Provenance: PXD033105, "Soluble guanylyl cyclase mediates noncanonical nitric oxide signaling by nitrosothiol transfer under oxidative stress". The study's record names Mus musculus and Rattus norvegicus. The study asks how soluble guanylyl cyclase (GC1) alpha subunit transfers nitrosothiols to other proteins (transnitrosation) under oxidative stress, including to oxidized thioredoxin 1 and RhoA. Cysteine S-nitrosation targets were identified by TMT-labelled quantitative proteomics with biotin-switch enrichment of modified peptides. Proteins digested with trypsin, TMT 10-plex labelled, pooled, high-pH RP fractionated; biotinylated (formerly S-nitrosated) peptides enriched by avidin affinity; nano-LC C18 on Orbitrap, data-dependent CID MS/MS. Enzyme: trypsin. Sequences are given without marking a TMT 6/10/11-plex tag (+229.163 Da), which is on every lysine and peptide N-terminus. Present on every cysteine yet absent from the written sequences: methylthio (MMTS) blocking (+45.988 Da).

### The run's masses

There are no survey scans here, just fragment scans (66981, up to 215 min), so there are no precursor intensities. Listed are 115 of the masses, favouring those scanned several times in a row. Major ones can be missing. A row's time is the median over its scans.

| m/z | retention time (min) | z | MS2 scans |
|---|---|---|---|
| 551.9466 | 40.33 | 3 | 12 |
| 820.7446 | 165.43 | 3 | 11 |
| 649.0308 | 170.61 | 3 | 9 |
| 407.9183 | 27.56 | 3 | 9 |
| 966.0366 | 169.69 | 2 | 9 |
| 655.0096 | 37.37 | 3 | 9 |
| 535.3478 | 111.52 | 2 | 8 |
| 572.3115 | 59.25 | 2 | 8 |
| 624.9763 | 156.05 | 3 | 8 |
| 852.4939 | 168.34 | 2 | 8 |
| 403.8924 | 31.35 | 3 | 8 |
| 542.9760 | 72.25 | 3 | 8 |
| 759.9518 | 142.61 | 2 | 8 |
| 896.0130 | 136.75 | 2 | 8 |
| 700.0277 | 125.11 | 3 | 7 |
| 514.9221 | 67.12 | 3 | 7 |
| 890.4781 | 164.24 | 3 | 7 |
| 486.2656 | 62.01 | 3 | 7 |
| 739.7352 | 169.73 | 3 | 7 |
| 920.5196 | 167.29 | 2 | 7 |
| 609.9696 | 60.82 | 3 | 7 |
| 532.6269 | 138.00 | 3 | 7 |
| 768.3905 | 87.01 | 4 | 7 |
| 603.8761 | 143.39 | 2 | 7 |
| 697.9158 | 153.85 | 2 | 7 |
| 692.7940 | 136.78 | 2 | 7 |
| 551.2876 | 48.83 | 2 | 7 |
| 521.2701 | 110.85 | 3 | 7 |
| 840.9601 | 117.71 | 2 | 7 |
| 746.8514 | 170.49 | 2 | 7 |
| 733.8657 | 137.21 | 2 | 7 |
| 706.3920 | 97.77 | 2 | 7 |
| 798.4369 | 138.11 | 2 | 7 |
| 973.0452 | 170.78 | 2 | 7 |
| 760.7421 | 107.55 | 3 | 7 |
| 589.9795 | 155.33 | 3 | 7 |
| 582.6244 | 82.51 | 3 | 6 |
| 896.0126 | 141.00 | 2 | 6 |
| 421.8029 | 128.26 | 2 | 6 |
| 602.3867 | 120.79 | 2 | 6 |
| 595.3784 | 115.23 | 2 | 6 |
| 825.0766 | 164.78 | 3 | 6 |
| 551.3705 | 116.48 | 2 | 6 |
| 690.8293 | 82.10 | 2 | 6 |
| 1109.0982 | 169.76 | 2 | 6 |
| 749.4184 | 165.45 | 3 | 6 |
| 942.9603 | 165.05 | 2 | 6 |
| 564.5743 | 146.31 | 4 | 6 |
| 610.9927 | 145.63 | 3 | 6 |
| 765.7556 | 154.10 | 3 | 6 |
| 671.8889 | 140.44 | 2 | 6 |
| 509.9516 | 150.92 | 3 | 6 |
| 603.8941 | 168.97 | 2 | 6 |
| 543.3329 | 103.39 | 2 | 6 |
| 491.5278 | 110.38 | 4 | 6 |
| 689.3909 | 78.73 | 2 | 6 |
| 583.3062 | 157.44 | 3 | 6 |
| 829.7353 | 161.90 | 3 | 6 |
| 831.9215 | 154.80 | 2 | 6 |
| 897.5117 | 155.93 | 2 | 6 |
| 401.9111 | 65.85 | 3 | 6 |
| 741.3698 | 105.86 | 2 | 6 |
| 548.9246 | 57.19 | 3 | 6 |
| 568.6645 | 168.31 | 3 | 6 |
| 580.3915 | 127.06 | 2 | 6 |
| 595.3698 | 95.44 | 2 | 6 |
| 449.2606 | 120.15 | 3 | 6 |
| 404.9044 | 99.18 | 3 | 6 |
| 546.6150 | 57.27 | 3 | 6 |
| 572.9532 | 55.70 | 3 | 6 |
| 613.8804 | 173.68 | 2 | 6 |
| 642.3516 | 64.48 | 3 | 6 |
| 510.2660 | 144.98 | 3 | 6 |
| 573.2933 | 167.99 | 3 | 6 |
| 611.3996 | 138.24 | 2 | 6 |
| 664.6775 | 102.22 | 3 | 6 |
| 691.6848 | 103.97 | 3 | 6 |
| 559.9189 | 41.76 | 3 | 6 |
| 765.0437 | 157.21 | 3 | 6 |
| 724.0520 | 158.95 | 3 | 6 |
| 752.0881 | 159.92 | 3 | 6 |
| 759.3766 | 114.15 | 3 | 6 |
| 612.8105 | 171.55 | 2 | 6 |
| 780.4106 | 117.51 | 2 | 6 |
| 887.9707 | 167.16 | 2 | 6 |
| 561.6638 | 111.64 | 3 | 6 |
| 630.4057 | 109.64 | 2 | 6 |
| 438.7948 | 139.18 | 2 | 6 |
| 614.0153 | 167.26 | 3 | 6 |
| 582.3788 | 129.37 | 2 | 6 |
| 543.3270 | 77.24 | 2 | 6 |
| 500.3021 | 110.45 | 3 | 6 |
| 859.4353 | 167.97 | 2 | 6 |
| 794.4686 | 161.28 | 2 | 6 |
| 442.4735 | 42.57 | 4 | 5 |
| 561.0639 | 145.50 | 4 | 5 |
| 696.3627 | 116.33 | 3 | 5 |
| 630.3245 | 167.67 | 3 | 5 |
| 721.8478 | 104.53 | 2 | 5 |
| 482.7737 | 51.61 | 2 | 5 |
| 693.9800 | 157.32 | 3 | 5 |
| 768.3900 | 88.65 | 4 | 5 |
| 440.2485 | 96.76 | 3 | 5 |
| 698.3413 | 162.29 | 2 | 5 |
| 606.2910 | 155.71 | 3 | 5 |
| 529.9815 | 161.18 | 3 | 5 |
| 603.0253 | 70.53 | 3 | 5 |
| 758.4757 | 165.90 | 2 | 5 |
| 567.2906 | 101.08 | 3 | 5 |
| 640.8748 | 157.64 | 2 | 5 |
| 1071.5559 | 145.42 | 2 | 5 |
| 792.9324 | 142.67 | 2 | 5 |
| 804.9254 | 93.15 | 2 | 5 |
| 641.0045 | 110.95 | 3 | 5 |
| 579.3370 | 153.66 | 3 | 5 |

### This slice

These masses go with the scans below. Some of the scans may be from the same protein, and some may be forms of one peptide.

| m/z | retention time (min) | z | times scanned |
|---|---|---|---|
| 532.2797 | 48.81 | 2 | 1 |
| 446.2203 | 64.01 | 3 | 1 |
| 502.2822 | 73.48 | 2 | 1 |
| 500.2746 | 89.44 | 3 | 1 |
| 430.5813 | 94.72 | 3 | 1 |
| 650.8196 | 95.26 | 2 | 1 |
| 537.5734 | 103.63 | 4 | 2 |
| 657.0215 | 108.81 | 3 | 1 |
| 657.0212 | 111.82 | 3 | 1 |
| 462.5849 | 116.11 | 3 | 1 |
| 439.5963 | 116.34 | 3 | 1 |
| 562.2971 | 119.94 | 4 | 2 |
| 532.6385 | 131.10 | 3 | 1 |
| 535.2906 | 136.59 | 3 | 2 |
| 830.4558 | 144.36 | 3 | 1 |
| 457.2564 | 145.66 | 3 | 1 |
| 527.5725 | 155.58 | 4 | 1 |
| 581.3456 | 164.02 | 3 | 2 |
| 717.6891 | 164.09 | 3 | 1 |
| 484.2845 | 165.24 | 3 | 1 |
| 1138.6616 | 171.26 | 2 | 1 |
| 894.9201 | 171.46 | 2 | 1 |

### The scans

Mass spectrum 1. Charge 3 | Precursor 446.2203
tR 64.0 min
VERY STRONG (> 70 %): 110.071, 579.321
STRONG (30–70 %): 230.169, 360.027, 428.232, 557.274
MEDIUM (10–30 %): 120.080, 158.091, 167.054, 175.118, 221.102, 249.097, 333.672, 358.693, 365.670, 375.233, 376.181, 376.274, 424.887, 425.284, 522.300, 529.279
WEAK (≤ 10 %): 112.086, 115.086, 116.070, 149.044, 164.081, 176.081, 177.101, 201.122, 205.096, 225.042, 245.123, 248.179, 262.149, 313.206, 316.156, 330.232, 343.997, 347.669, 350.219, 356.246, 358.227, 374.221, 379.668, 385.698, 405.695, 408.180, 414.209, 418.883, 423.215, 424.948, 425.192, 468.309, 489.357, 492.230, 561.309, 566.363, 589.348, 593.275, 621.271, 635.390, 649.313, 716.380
Top candidate: M(+15.99)DEHGFISR (prob. 0.99)
Fragment matches: 110.071 = immonium H, 112.086 = immonium R-NH3, 120.080 = immonium F, 158.091 = y1-NH3+, 175.118 = y1+, 177.101 = internal GF-CO, 201.122 = internal IS, 205.096 = internal GF, 230.169 = intact tag, 245.123 = y2-NH3+, 262.149 = y2+, 358.693 = y6++, 375.233 = y3+, 379.668 = b4++, 408.180 = b5++, 414.209 = y7-H2O++, 423.215 = y7++, 424.887 = parent-CH4SO+++, 428.232 = b2-CH4SO+, 492.230 = b2+, 522.300 = y4+, 557.274 = b3-CH4SO+, 561.309 = y5-H2O+, 579.321 = y5+, 593.275 = a3+, 621.271 = b3+, 716.380 = y6+

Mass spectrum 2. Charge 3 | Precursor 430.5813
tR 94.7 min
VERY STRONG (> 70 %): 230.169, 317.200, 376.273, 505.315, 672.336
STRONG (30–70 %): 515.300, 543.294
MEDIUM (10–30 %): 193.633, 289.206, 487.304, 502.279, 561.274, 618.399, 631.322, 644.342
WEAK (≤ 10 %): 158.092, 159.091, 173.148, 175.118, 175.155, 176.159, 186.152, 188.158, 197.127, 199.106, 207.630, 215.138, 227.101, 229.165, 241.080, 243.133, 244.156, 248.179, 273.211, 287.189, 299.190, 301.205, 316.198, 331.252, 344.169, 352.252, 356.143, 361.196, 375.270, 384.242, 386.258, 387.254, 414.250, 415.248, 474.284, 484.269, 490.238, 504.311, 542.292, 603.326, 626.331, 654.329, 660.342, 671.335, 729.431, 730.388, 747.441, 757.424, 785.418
Top candidate: SPEELEK (prob. 0.50) or SPEEIEK (prob. 0.50)
Mass alone cannot separate the I and L versions.
Fragment matches, assuming the first: 199.106 = internal PE-CO, 215.138 = internal EL-CO, 227.101 = internal PE, 230.169 = intact tag, 243.133 = internal EL, 244.156 = y2-H2O++, 289.206 = a1+, 317.200 = b1+, 356.143 = internal PEE, 376.273 = y1+, 386.258 = a2+, 414.250 = b2+, 487.304 = y2-H2O+, 505.315 = y2+, 515.300 = a3+, 543.294 = b3+, 618.399 = y3+, 644.342 = a4+, 654.329 = b4-H2O+, 672.336 = b4+, 729.431 = y4-H2O+, 747.441 = y4+, 757.424 = a5+, 785.418 = b5+

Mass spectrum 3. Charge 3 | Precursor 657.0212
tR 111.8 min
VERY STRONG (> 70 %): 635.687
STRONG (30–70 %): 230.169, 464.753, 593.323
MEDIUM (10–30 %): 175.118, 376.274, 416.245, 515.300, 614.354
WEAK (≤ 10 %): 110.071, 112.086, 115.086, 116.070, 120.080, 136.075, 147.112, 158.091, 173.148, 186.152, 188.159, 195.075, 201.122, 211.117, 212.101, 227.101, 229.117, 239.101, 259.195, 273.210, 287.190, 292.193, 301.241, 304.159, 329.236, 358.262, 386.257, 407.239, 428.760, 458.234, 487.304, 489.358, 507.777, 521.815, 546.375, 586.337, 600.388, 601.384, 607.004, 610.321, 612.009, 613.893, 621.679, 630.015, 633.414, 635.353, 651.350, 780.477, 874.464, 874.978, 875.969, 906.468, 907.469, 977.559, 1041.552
Top candidate: GVEAARDNM(+15.99)FSGLK (prob. 0.99)
Fragment matches: 112.086 = immonium R-NH3, 120.080 = immonium F, 230.169 = intact tag, 259.195 = a1+, 287.190 = b1+, 358.262 = a2+, 376.274 = y1+, 386.257 = b2+, 407.239 = b6++, 464.753 = b7++, 487.304 = a3+, 489.358 = y2+, 515.300 = b3+, 546.375 = y3+, 586.337 = b4+, 633.414 = y4+, 635.687 = parent-CH4SO+++, 651.350 = parent-NH3+++, 780.477 = y5+, 977.559 = y7-CH4SO+, 1041.552 = y7+

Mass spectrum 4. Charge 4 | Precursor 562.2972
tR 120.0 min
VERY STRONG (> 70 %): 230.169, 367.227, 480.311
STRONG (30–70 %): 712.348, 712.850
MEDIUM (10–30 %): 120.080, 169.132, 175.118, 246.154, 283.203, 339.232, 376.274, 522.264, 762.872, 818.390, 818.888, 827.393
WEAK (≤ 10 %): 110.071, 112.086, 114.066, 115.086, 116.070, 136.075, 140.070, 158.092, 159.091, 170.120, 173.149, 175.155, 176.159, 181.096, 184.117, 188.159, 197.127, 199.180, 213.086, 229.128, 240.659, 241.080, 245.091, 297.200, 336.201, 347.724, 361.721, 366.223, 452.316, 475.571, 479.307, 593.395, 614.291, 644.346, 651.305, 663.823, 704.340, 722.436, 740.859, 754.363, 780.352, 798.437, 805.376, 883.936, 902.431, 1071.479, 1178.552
Top candidate: HLIETPVRYQEEFEAR (prob. 0.99)
Fragment matches: 110.071 = immonium H, 112.086 = immonium R-NH3, 120.080 = immonium F, 136.075 = immonium Y, 158.092 = y1-NH3+, 169.132 = internal PV-CO, 175.118 = y1+, 184.117 = b1++, 197.127 = internal PV, 229.128 = y2-NH3+, 230.169 = intact tag, 240.659 = b2++, 246.154 = y2+, 297.200 = b3++, 339.232 = a1+, 361.721 = b4++, 367.227 = b1+, 452.316 = a2+, 480.311 = b2+, 522.264 = y4+, 593.395 = b3+, 614.291 = y9++, 644.346 = internal PVRYQ, 651.305 = y5+, 663.823 = y10++, 712.348 = y11++, 712.850 = y11++ iso1, 722.436 = b4+, 754.363 = y12-NH3++, 762.872 = y12++, 780.352 = y6+, 798.437 = b11++, 818.390 = y13-H2O++, 818.888 = y13-H2O++ iso1, 827.393 = y13++, 883.936 = y14++, 1071.479 = y8+

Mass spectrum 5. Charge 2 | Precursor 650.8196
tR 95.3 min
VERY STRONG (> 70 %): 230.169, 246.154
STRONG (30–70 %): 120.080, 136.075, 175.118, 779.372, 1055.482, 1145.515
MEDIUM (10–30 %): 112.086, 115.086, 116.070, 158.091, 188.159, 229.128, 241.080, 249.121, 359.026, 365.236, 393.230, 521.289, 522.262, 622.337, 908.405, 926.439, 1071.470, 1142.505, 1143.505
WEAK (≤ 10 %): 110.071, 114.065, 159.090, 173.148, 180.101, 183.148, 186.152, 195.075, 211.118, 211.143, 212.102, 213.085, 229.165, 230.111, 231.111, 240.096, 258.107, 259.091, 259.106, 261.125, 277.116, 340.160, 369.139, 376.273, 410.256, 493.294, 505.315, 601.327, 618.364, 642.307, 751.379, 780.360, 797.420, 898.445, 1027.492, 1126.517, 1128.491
Against scan 4, the neutral mass is about 945.54 Da lighter. Shared peaks include that scan's y1+, y2+ and y4+.
Top candidate: YQEEFEAR (prob. 0.99)
Fragment matches: 112.086 = immonium R-NH3, 120.080 = immonium F, 136.075 = immonium Y, 158.091 = y1-NH3+, 175.118 = y1+, 229.128 = y2-NH3+, 230.111 = internal QE-CO, 230.169 = intact tag, 240.096 = internal QE-H2O, 241.080 = internal EE-H2O, 246.154 = y2+, 249.121 = internal EF-CO, 258.107 = internal QE, 259.091 = internal EE, 259.106 = internal EF-H2O, 277.116 = internal EF, 365.236 = a1+, 393.230 = b1+, 493.294 = a2+, 521.289 = b2+, 522.262 = y4+, 622.337 = a3+, 642.307 = parent-NH3++, 751.379 = a4+, 779.372 = b4+, 898.445 = a5+, 908.405 = y7+, 926.439 = b5+, 1027.492 = a6+, 1055.482 = b6+, 1126.517 = b7+

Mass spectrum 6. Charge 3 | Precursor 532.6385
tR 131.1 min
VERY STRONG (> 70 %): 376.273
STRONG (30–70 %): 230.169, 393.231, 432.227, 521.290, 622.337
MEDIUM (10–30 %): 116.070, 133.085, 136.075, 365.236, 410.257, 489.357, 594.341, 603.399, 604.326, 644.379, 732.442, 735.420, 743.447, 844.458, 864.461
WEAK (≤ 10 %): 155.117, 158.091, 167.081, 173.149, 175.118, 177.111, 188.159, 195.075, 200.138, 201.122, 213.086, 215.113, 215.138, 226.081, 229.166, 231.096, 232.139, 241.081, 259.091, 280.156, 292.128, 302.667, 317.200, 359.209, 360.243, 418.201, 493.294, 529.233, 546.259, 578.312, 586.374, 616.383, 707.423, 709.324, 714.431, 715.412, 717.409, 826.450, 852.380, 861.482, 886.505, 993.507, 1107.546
Top candidate: YQTIEENIK (prob. 0.99)
Fragment matches: 136.075 = immonium Y, 215.138 = internal TI, 230.169 = intact tag, 231.096 = internal EE-CO, 241.081 = internal EE-H2O, 259.091 = internal EE, 359.209 = y7+++, 365.236 = a1+, 376.273 = y1+, 393.231 = b1+, 489.357 = y2+, 493.294 = a2+, 521.290 = b2+, 586.374 = y3-NH3+, 594.341 = a3+, 603.399 = y3+, 604.326 = b3-H2O+, 622.337 = b3+, 707.423 = a4+, 714.431 = y4-H2O+, 715.412 = y4-NH3+, 717.409 = b4-H2O+, 732.442 = y4+, 735.420 = b4+, 844.458 = y5-NH3+, 861.482 = y5+, 864.461 = b5+, 993.507 = b6+, 1107.546 = b7+

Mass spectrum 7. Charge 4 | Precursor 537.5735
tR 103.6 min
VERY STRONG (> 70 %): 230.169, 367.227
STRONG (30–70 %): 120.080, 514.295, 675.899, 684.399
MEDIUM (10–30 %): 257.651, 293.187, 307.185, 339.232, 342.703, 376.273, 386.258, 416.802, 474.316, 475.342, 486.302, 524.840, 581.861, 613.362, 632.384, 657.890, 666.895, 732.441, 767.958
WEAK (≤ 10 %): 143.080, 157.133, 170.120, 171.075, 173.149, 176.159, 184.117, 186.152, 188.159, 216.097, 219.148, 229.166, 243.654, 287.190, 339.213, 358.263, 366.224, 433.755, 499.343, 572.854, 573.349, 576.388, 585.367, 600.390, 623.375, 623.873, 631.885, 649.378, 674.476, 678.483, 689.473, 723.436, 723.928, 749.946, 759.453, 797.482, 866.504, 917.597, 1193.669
Top candidate: HFVALSTNTDKVK (prob. 0.99)
Fragment matches: 120.080 = immonium F, 184.117 = b1++, 216.097 = internal TN, 230.169 = intact tag, 257.651 = b2++, 307.185 = b3++, 339.232 = a1+, 342.703 = b4++, 358.263 = y1-H2O+, 367.227 = b1+, 376.273 = y1+, 416.802 = y3++, 433.755 = b6-H2O++, 474.316 = y4++, 475.342 = y2+, 486.302 = a2+, 514.295 = b2+, 524.840 = y5++, 572.854 = y6-H2O++, 573.349 = y6-NH3++, 581.861 = y6++, 585.367 = a3+, 613.362 = b3+, 623.375 = y7-H2O++, 623.873 = y7-NH3++, 632.384 = y7++, 666.895 = y8-H2O++, 675.899 = y8++, 684.399 = b4+, 723.436 = y9-H2O++, 723.928 = y9-NH3++, 732.441 = y9++, 759.453 = y10-NH3++, 767.958 = y10++, 797.482 = b5+, 866.504 = b6-H2O+

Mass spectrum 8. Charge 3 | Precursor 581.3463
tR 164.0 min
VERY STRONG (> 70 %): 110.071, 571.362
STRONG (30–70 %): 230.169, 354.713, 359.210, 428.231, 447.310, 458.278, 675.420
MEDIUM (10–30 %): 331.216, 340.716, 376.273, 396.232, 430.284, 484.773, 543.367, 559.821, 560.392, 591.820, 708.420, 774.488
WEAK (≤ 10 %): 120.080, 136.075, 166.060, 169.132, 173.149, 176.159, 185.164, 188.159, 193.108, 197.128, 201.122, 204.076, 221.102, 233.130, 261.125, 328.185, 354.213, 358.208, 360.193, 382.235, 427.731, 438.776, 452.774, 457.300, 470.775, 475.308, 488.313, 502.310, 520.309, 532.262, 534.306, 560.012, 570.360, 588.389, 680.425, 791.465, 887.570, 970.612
Top candidate: EVLHM(+15.99)LVDLAK (prob. 0.99)
Fragment matches: 110.071 = immonium H, 230.169 = intact tag, 233.130 = internal M(+15.99)L-CO, 261.125 = internal M(+15.99)L, 328.185 = internal LVD, 331.216 = a1+, 354.713 = b4++, 359.210 = b1+, 360.193 = internal M(+15.99)LV, 376.273 = y1+, 428.231 = b5++, 430.284 = a2+, 447.310 = y2+, 458.278 = b2+, 484.773 = b6++, 534.306 = b7++, 543.367 = a3+, 560.012 = parent-CH4SO+++, 560.392 = y3+, 571.362 = b3+, 591.820 = b8++, 675.420 = y4+, 680.425 = a4+, 708.420 = b4+, 774.488 = y5+, 887.570 = y6+, 970.612 = y7-CH4SO+

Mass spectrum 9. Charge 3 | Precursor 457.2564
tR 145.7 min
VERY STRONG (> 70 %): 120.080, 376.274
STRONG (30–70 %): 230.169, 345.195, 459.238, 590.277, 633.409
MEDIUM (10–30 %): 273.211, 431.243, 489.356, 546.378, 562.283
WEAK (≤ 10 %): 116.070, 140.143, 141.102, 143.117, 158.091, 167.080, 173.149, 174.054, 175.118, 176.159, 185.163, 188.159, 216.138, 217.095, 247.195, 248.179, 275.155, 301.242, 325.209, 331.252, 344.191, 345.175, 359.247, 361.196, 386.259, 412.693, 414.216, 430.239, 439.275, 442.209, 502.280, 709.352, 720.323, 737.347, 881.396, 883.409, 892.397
Relative to scan 3, this peptide measures about 599.29 Da lighter. Recurring here: that scan's y1+, y2+, y3+ and y4+.
Top candidate: DNMFSGLK (prob. 0.99)
Fragment matches: 120.080 = immonium F, 230.169 = intact tag, 345.195 = b1+, 359.247 = y1-NH3+, 376.274 = y1+, 431.243 = a2+, 442.209 = b2-NH3+, 459.238 = b2+, 489.356 = y2+, 546.378 = y3+, 562.283 = a3+, 590.277 = b3+, 633.409 = y4+, 709.352 = a4+, 720.323 = b4-NH3+, 737.347 = b4+, 881.396 = b6+

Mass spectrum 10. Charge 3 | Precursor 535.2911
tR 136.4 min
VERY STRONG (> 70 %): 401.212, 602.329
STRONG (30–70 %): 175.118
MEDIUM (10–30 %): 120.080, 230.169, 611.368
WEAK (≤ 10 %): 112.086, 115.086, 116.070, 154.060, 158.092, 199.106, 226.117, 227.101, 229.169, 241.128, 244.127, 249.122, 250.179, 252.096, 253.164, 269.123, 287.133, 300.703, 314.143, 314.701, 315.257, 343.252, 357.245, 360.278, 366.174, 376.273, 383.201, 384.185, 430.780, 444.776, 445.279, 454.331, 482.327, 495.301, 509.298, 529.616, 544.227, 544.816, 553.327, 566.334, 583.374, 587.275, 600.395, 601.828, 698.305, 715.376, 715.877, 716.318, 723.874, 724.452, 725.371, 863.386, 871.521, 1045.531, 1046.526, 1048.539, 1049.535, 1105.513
Top candidate: LRELFEADPER (prob. 0.99)
Fragment matches: 112.086 = immonium R-NH3, 120.080 = immonium F, 158.092 = y1-NH3+, 175.118 = y1+, 199.106 = internal PE-CO, 227.101 = internal PE, 230.169 = intact tag, 250.179 = b2++, 287.133 = y2-NH3+, 314.701 = b3++, 315.257 = a1+, 343.252 = b1+, 383.201 = y3-H2O+, 384.185 = y3-NH3+, 401.212 = y3+, 444.776 = b5++, 482.327 = b2-NH3+, 509.298 = b6++, 529.616 = parent-NH3+++, 544.816 = b7++, 587.275 = y5+, 600.395 = a3+, 602.329 = b8++, 611.368 = b3-NH3+, 698.305 = y6-H2O+, 715.376 = b10++, 715.877 = b10++ iso1, 716.318 = y6+, 724.452 = b4-NH3+, 863.386 = y7+, 871.521 = b5-NH3+, 1105.513 = y9+

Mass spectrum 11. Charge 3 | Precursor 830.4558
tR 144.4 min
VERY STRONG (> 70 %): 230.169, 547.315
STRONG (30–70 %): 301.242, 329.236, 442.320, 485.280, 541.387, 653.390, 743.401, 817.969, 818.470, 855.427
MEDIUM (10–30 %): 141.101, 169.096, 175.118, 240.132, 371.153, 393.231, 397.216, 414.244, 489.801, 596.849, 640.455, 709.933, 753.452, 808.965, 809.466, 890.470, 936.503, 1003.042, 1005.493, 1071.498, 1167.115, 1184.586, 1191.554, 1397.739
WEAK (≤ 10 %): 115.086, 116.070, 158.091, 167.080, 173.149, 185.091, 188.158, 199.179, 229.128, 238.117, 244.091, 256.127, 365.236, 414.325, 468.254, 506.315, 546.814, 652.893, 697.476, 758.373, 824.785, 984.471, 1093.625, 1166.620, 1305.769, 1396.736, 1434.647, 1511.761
Top candidate: YIKDDVILSEPSADAPAAR (prob. 0.99)
Fragment matches: 141.101 = internal AP-CO, 158.091 = y1-NH3+, 167.080 = internal PS-H2O, 169.096 = internal AP, 175.118 = y1+, 185.091 = internal PS, 229.128 = y2-NH3+, 230.169 = intact tag, 238.117 = internal PSA-H2O, 240.132 = internal APA, 256.127 = internal PSA, 365.236 = a1+, 371.153 = internal PSAD, 393.231 = b1+, 397.216 = y4-NH3+, 414.244 = y4+, 468.254 = y5-NH3+, 485.280 = y5+, 489.801 = b4++, 506.315 = b2+, 547.315 = b5++, 596.849 = b6++, 653.390 = b7++, 709.933 = b8++, 753.452 = b9++, 758.373 = y8+, 808.965 = b10-H2O++, 809.466 = b10-H2O++ iso1, 817.969 = b10++, 818.470 = b10++ iso1, 824.785 = parent-NH3+++, 855.427 = y9+, 984.471 = y10+, 1003.042 = b14++, 1071.498 = y11+, 1093.625 = b5+, 1184.586 = y12+, 1305.769 = b7+, 1396.736 = y14+, 1511.761 = y15+

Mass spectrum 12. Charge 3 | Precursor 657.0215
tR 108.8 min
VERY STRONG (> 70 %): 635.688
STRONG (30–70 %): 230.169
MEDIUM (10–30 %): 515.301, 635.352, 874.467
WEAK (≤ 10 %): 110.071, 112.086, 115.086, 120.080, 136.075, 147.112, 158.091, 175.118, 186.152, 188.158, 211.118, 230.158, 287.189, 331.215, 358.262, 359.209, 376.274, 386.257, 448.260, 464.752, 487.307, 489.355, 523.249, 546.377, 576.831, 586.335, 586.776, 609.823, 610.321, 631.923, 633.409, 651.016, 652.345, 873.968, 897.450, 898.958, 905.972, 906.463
The same precursor as scan 3, but 3 min earlier. Recurring here: scan 3's b2+, b3+, b4+, b7++, y1+, y2+, y3+ and y4+.
Top candidate: GVEAARDNM(+15.99)FSGLK (prob. 0.99)
Fragment matches: 112.086 = immonium R-NH3, 120.080 = immonium F, 230.169 = intact tag, 287.189 = b1+, 358.262 = a2+, 376.274 = y1+, 386.257 = b2+, 464.752 = b7++, 487.307 = a3+, 489.355 = y2+, 515.301 = b3+, 546.377 = y3+, 586.335 = b4+, 586.776 = b9-NH3++, 633.409 = y4+, 635.688 = parent-CH4SO+++, 651.016 = parent-H2O+++

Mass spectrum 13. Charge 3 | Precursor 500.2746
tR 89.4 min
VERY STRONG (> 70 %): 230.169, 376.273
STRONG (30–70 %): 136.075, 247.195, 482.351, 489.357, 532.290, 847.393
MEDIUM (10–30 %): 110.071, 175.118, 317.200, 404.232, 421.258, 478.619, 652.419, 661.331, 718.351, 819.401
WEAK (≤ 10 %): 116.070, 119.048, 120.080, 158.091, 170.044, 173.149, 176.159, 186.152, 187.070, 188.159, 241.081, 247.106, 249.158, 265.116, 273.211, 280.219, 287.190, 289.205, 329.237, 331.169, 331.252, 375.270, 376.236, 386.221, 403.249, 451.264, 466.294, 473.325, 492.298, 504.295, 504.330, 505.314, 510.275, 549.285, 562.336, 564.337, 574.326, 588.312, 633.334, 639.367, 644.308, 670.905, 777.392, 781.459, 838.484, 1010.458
Top candidate: SSQEGEYIK (prob. 0.99)
Fragment matches: 136.075 = immonium Y, 187.070 = internal EG, 230.169 = intact tag, 289.205 = a1+, 317.200 = b1+, 376.236 = a2+, 376.273 = y1+, 386.221 = b2-H2O+, 404.232 = b2+, 489.357 = y2+, 504.295 = a3+, 532.290 = b3+, 633.334 = a4+, 644.308 = b4-NH3+, 652.419 = y3+, 661.331 = b4+, 718.351 = b5+, 781.459 = y4+, 819.401 = a6+, 838.484 = y5+, 847.393 = b6+, 1010.458 = b7+

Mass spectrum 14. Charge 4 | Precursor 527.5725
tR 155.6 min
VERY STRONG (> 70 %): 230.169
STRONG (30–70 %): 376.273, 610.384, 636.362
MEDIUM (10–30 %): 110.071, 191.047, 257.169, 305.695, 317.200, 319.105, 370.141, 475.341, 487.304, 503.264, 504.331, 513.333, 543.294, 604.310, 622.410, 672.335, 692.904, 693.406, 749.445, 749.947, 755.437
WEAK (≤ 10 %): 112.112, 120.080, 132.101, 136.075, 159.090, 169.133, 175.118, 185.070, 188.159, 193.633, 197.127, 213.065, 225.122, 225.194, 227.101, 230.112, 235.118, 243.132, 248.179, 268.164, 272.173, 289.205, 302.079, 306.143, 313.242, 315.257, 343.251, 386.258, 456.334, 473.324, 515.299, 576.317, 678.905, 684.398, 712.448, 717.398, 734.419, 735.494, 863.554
Top candidate: SPEELEKLLPHK (prob. 0.99)
Fragment matches: 110.071 = immonium H, 225.122 = internal EL-H2O, 227.101 = internal PE, 230.169 = intact tag, 235.118 = internal PH, 243.132 = internal EL, 257.169 = y2++, 289.205 = a1+, 305.695 = y3++, 317.200 = b1+, 376.273 = y1+, 386.258 = a2+, 487.304 = internal EK, 513.333 = y2+, 515.299 = a3+, 543.294 = b3+, 610.384 = y3+, 636.362 = b7++, 672.335 = b4+, 692.904 = b8++, 693.406 = b8++ iso1, 749.445 = b9++, 749.947 = b9++ iso1

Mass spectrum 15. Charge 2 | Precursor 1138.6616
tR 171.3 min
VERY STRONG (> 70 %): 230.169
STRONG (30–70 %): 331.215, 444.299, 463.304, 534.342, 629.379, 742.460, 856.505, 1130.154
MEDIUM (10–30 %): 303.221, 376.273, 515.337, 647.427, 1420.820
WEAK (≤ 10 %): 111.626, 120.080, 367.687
Top candidate: TLANLNPESSLFIIASK (prob. 0.99)
Fragment matches: 120.080 = immonium F, 230.169 = intact tag, 303.221 = a1+, 331.215 = b1+, 376.273 = y1+, 444.299 = b2+, 463.304 = y2+, 515.337 = b3+, 534.342 = y3+, 629.379 = b4+, 647.427 = y4+, 742.460 = b5+, 856.505 = b6+, 1130.154 = parent-NH3++, 1420.820 = y11+

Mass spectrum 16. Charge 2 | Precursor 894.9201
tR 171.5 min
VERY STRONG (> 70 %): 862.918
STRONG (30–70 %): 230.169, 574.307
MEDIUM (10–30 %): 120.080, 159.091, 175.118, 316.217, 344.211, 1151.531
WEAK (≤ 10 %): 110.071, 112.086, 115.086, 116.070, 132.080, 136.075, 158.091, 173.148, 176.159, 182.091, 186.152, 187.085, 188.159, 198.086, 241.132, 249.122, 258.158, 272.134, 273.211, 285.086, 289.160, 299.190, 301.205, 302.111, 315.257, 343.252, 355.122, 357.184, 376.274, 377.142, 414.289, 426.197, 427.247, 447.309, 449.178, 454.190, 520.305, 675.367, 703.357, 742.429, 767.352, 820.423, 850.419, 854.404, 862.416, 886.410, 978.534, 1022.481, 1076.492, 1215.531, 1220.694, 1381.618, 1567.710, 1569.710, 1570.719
Top candidate: NM(+15.99)FEFWDWVGGR (prob. 0.99)
Fragment matches: 112.086 = immonium R-NH3, 120.080 = immonium F, 158.091 = y1-NH3+, 159.091 = immonium W, 175.118 = y1+, 230.169 = intact tag, 272.134 = y3-NH3+, 289.160 = y3+, 316.217 = a1+, 344.211 = b1+, 427.247 = b2-CH4SO+, 449.178 = internal FWD, 574.307 = y5+, 703.357 = b4-CH4SO+, 767.352 = b4+, 862.918 = parent-CH4SO++, 886.410 = parent-NH3++, 1022.481 = y8+, 1151.531 = y9+, 1215.531 = b7+, 1381.618 = y11-CH4SO+

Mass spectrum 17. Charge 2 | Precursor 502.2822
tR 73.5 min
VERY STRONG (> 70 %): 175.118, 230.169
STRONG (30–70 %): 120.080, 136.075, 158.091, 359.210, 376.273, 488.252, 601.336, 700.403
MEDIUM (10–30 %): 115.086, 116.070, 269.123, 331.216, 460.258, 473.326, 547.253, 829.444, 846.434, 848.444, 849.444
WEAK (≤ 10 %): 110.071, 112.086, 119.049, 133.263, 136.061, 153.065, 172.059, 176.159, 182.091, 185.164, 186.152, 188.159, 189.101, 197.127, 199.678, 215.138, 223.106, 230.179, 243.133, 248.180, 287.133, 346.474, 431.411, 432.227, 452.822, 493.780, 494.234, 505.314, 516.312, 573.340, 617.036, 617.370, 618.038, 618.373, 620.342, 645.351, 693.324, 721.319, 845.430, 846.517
Top candidate: unknown

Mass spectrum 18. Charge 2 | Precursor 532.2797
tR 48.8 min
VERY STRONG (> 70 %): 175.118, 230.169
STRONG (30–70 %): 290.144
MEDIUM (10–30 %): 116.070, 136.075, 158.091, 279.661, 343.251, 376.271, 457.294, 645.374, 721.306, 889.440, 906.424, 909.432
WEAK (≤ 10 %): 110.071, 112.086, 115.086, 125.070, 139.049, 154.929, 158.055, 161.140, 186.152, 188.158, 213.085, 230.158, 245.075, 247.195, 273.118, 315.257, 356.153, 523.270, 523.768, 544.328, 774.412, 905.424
Top candidate: INSTEDR (prob. 0.99)
Fragment matches: 112.086 = immonium R-NH3, 158.091 = y1-NH3+, 175.118 = y1+, 230.169 = intact tag, 245.075 = internal ED, 273.118 = y2-NH3+, 290.144 = y2+, 315.257 = a1+, 343.251 = b1+, 457.294 = b2+, 523.270 = parent-H2O++, 523.768 = parent-NH3++, 544.328 = b3+, 645.374 = b4+, 721.306 = y6+, 774.412 = b5+, 889.440 = b6+

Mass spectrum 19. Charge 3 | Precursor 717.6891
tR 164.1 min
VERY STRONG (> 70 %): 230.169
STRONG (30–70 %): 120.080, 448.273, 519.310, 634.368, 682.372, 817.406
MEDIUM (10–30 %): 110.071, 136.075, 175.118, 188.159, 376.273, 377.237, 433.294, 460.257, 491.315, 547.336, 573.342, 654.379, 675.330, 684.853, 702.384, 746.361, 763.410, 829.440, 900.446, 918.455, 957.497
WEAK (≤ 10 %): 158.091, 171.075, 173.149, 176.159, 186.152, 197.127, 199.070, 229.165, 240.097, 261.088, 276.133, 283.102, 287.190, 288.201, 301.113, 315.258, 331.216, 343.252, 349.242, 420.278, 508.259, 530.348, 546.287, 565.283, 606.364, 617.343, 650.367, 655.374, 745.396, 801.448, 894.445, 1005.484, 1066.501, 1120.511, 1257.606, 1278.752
Top candidate: FAAYFQQGDMESNGK (prob. 0.99)
Fragment matches: 120.080 = immonium F, 136.075 = immonium Y, 230.169 = intact tag, 261.088 = internal ME, 276.133 = internal FQ, 301.113 = internal QGD, 349.242 = a1+, 376.273 = y1+, 377.237 = b1+, 420.278 = a2+, 433.294 = y2+, 448.273 = b2+, 491.315 = a3+, 519.310 = b3+, 547.336 = y3+, 617.343 = y4-NH3+, 634.368 = y4+, 654.379 = a4+, 682.372 = b4+, 745.396 = y5-H2O+, 763.410 = y5+, 801.448 = a5+, 829.440 = b5+, 894.445 = y6+, 957.497 = b6+, 1066.501 = y8+, 1257.606 = b9+

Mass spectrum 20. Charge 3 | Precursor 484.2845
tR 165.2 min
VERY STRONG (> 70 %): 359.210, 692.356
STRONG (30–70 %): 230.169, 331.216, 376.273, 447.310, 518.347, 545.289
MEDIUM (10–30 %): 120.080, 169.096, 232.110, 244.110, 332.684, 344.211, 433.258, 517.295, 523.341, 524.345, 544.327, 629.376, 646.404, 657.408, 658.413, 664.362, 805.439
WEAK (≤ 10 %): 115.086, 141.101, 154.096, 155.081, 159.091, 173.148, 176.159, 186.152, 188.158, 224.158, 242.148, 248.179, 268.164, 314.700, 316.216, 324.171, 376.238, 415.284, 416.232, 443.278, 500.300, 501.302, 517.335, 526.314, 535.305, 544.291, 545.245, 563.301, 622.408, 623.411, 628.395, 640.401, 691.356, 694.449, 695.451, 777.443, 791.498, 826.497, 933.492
Top candidate: EWFLQAAK (prob. 0.99)
Fragment matches: 120.080 = immonium F, 159.091 = immonium W, 224.158 = y2++, 230.169 = intact tag, 242.148 = internal LQ, 331.216 = a1+, 359.210 = b1+, 376.273 = y1+, 447.310 = y2+, 517.295 = a2+, 518.347 = y3+, 545.289 = b2+, 628.395 = y4-H2O+, 629.376 = y4-NH3+, 646.404 = y4+, 664.362 = a3+, 692.356 = b3+, 777.443 = a4+, 805.439 = b4+, 933.492 = b5+

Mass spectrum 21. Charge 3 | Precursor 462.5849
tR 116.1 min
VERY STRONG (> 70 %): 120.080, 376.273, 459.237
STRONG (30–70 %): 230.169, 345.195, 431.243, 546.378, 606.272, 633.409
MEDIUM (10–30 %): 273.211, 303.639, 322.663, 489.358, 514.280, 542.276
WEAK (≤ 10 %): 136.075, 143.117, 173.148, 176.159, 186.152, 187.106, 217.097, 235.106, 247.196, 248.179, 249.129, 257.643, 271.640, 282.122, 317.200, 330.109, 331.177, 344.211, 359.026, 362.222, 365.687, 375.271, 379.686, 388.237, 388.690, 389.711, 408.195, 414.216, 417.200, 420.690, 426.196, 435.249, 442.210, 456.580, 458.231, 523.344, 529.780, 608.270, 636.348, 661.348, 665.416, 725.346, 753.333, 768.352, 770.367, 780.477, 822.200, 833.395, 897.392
Against scan 9, this peptide measures about 15.99 Da heavier. Recurring here: scan 9's b1+, b2+, y1+, y2+, y3+ and y4+. Shifted by that mass: scan 9's b3+ to 606.272, b4+ to 753.333, b6+ to 897.392.
Top candidate: DNM(+15.99)FSGLK (prob. 0.99)
Fragment matches: 120.080 = immonium F, 217.097 = internal FS-H2O, 230.169 = intact tag, 235.106 = internal FS, 317.200 = a1+, 345.195 = b1+, 376.273 = y1+, 431.243 = a2+, 442.210 = b2-NH3+, 456.580 = parent-H2O+++, 459.237 = b2+, 489.358 = y2+, 542.276 = b3-CH4SO+, 546.378 = y3+, 606.272 = b3+, 633.409 = y4+, 725.346 = a4+, 753.333 = b4+, 780.477 = y5+, 833.395 = b6-CH4SO+, 897.392 = b6+

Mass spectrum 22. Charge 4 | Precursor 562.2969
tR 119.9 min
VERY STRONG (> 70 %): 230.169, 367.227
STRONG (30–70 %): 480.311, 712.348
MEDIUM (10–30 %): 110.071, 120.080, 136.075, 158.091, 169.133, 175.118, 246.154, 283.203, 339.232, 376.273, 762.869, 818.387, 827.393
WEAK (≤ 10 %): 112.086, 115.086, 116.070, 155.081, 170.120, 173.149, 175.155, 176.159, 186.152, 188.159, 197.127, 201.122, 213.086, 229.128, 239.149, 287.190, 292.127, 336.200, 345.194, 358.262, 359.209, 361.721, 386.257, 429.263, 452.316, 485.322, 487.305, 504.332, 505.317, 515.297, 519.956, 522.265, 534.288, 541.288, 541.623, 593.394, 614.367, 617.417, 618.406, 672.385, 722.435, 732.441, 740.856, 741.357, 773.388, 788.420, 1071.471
Same precursor as scan 4 and at about the same time. Recurring here: that scan's b4++, y1+, y2+, y4+, y8+, y11++, y12++ and y13++.
Top candidate: HLIETPVRYQEEFEAR (prob. 0.99)
Fragment matches: 110.071 = immonium H, 112.086 = immonium R-NH3, 120.080 = immonium F, 136.075 = immonium Y, 158.091 = y1-NH3+, 169.133 = internal PV-CO, 175.118 = y1+, 197.127 = internal PV, 229.128 = y2-NH3+, 230.169 = intact tag, 246.154 = y2+, 292.127 = internal YQ, 339.232 = a1+, 361.721 = b4++, 367.227 = b1+, 452.316 = a2+, 480.311 = b2+, 522.265 = y4+, 593.394 = b3+, 712.348 = y11++, 722.435 = b4+, 762.869 = y12++, 773.388 = internal PVRYQE, 818.387 = y13-H2O++, 827.393 = y13++, 1071.471 = y8+

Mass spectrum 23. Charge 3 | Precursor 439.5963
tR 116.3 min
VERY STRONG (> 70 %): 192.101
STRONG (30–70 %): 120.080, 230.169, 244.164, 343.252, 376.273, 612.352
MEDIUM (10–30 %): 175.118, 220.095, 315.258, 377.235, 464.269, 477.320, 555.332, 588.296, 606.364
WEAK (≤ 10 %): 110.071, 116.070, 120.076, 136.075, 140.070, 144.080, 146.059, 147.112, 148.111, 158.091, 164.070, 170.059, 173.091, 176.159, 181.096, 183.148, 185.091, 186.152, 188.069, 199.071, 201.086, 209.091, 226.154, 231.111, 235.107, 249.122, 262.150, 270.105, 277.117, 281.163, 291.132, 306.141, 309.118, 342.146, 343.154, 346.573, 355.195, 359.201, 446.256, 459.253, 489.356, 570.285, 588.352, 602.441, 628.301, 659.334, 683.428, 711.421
Top candidate: LPDGVETK (prob. 0.99)
Fragment matches: 230.169 = intact tag, 270.105 = internal PDG, 315.258 = a1+, 343.252 = b1+, 376.273 = y1+, 477.320 = y2+, 555.332 = b3+, 588.352 = y3-H2O+, 606.364 = y3+, 612.352 = b4+, 683.428 = a5+, 711.421 = b5+

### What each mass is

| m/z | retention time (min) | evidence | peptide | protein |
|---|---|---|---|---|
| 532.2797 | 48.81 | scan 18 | INSTEDR | Gpi |
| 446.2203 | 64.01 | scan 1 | M(+15.99)DEHGFISR | Hspb3 |
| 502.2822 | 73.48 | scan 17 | unknown | - |
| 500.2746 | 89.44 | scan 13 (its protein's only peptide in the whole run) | SSQEGEYIK | Eml4 (rests on one peptide) |
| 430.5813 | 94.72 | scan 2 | SPEELEK (I or L uncertain) | Gpi (or a close relative) |
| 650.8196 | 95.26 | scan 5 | YQEEFEAR | Hspb3 |
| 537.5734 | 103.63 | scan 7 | HFVALSTNTDKVK | Gpi |
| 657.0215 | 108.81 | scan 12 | GVEAARDNM(+15.99)FSGLK | Gpi |
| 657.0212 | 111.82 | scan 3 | GVEAARDNM(+15.99)FSGLK | Gpi |
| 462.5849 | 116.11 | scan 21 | DNM(+15.99)FSGLK | Gpi |
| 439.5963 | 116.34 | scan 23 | LPDGVETK | Hspb3 |
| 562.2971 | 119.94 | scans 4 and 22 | HLIETPVRYQEEFEAR | Hspb3 |
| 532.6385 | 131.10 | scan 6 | YQTIEENIK | Itm2b |
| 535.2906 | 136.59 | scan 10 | LRELFEADPER | Gpi |
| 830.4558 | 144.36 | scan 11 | YIKDDVILSEPSADAPAAR | Itm2b |
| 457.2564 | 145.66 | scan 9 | DNMFSGLK | Gpi |
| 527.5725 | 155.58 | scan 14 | SPEELEKLLPHK | Gpi |
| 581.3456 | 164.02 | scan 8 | EVLHM(+15.99)LVDLAK | Gpi |
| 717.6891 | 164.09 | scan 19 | FAAYFQQGDMESNGK | Gpi |
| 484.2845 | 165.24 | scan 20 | EWFLQAAK | Gpi |
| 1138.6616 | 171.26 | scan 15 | TLANLNPESSLFIIASK | Gpi |
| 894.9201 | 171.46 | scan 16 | NM(+15.99)FEFWDWVGGR | Gpi |

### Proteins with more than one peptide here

- Scans 1, 4, 5, 22 and 23: 4 peptides of Heat shock protein beta-3 (Hspb3, Q9QZ58, Rattus norvegicus). These scans cover residues 8-23, 106-114 and 122-129 of its 152 residues.
- Scans 2, 3, 7, 8, 9, 10, 12, 14, 15, 16, 18, 19, 20 and 21: 12 peptides of Glucose-6-phosphate isomerase (Gpi, Q6P6V0, Rattus norvegicus). These scans cover residues 26-36, 63-73, 76-96, 195-211, 227-234, 242-254, 262-273, 348-362 and 455-466 of its 558 residues. 1 of the peptides could also come from a close relative.
- Scans 6 and 11: 2 peptides of Integral membrane protein 2B (Itm2b, Q5XIE8, Rattus norvegicus). These scans cover residues 93-120 of its 266 residues.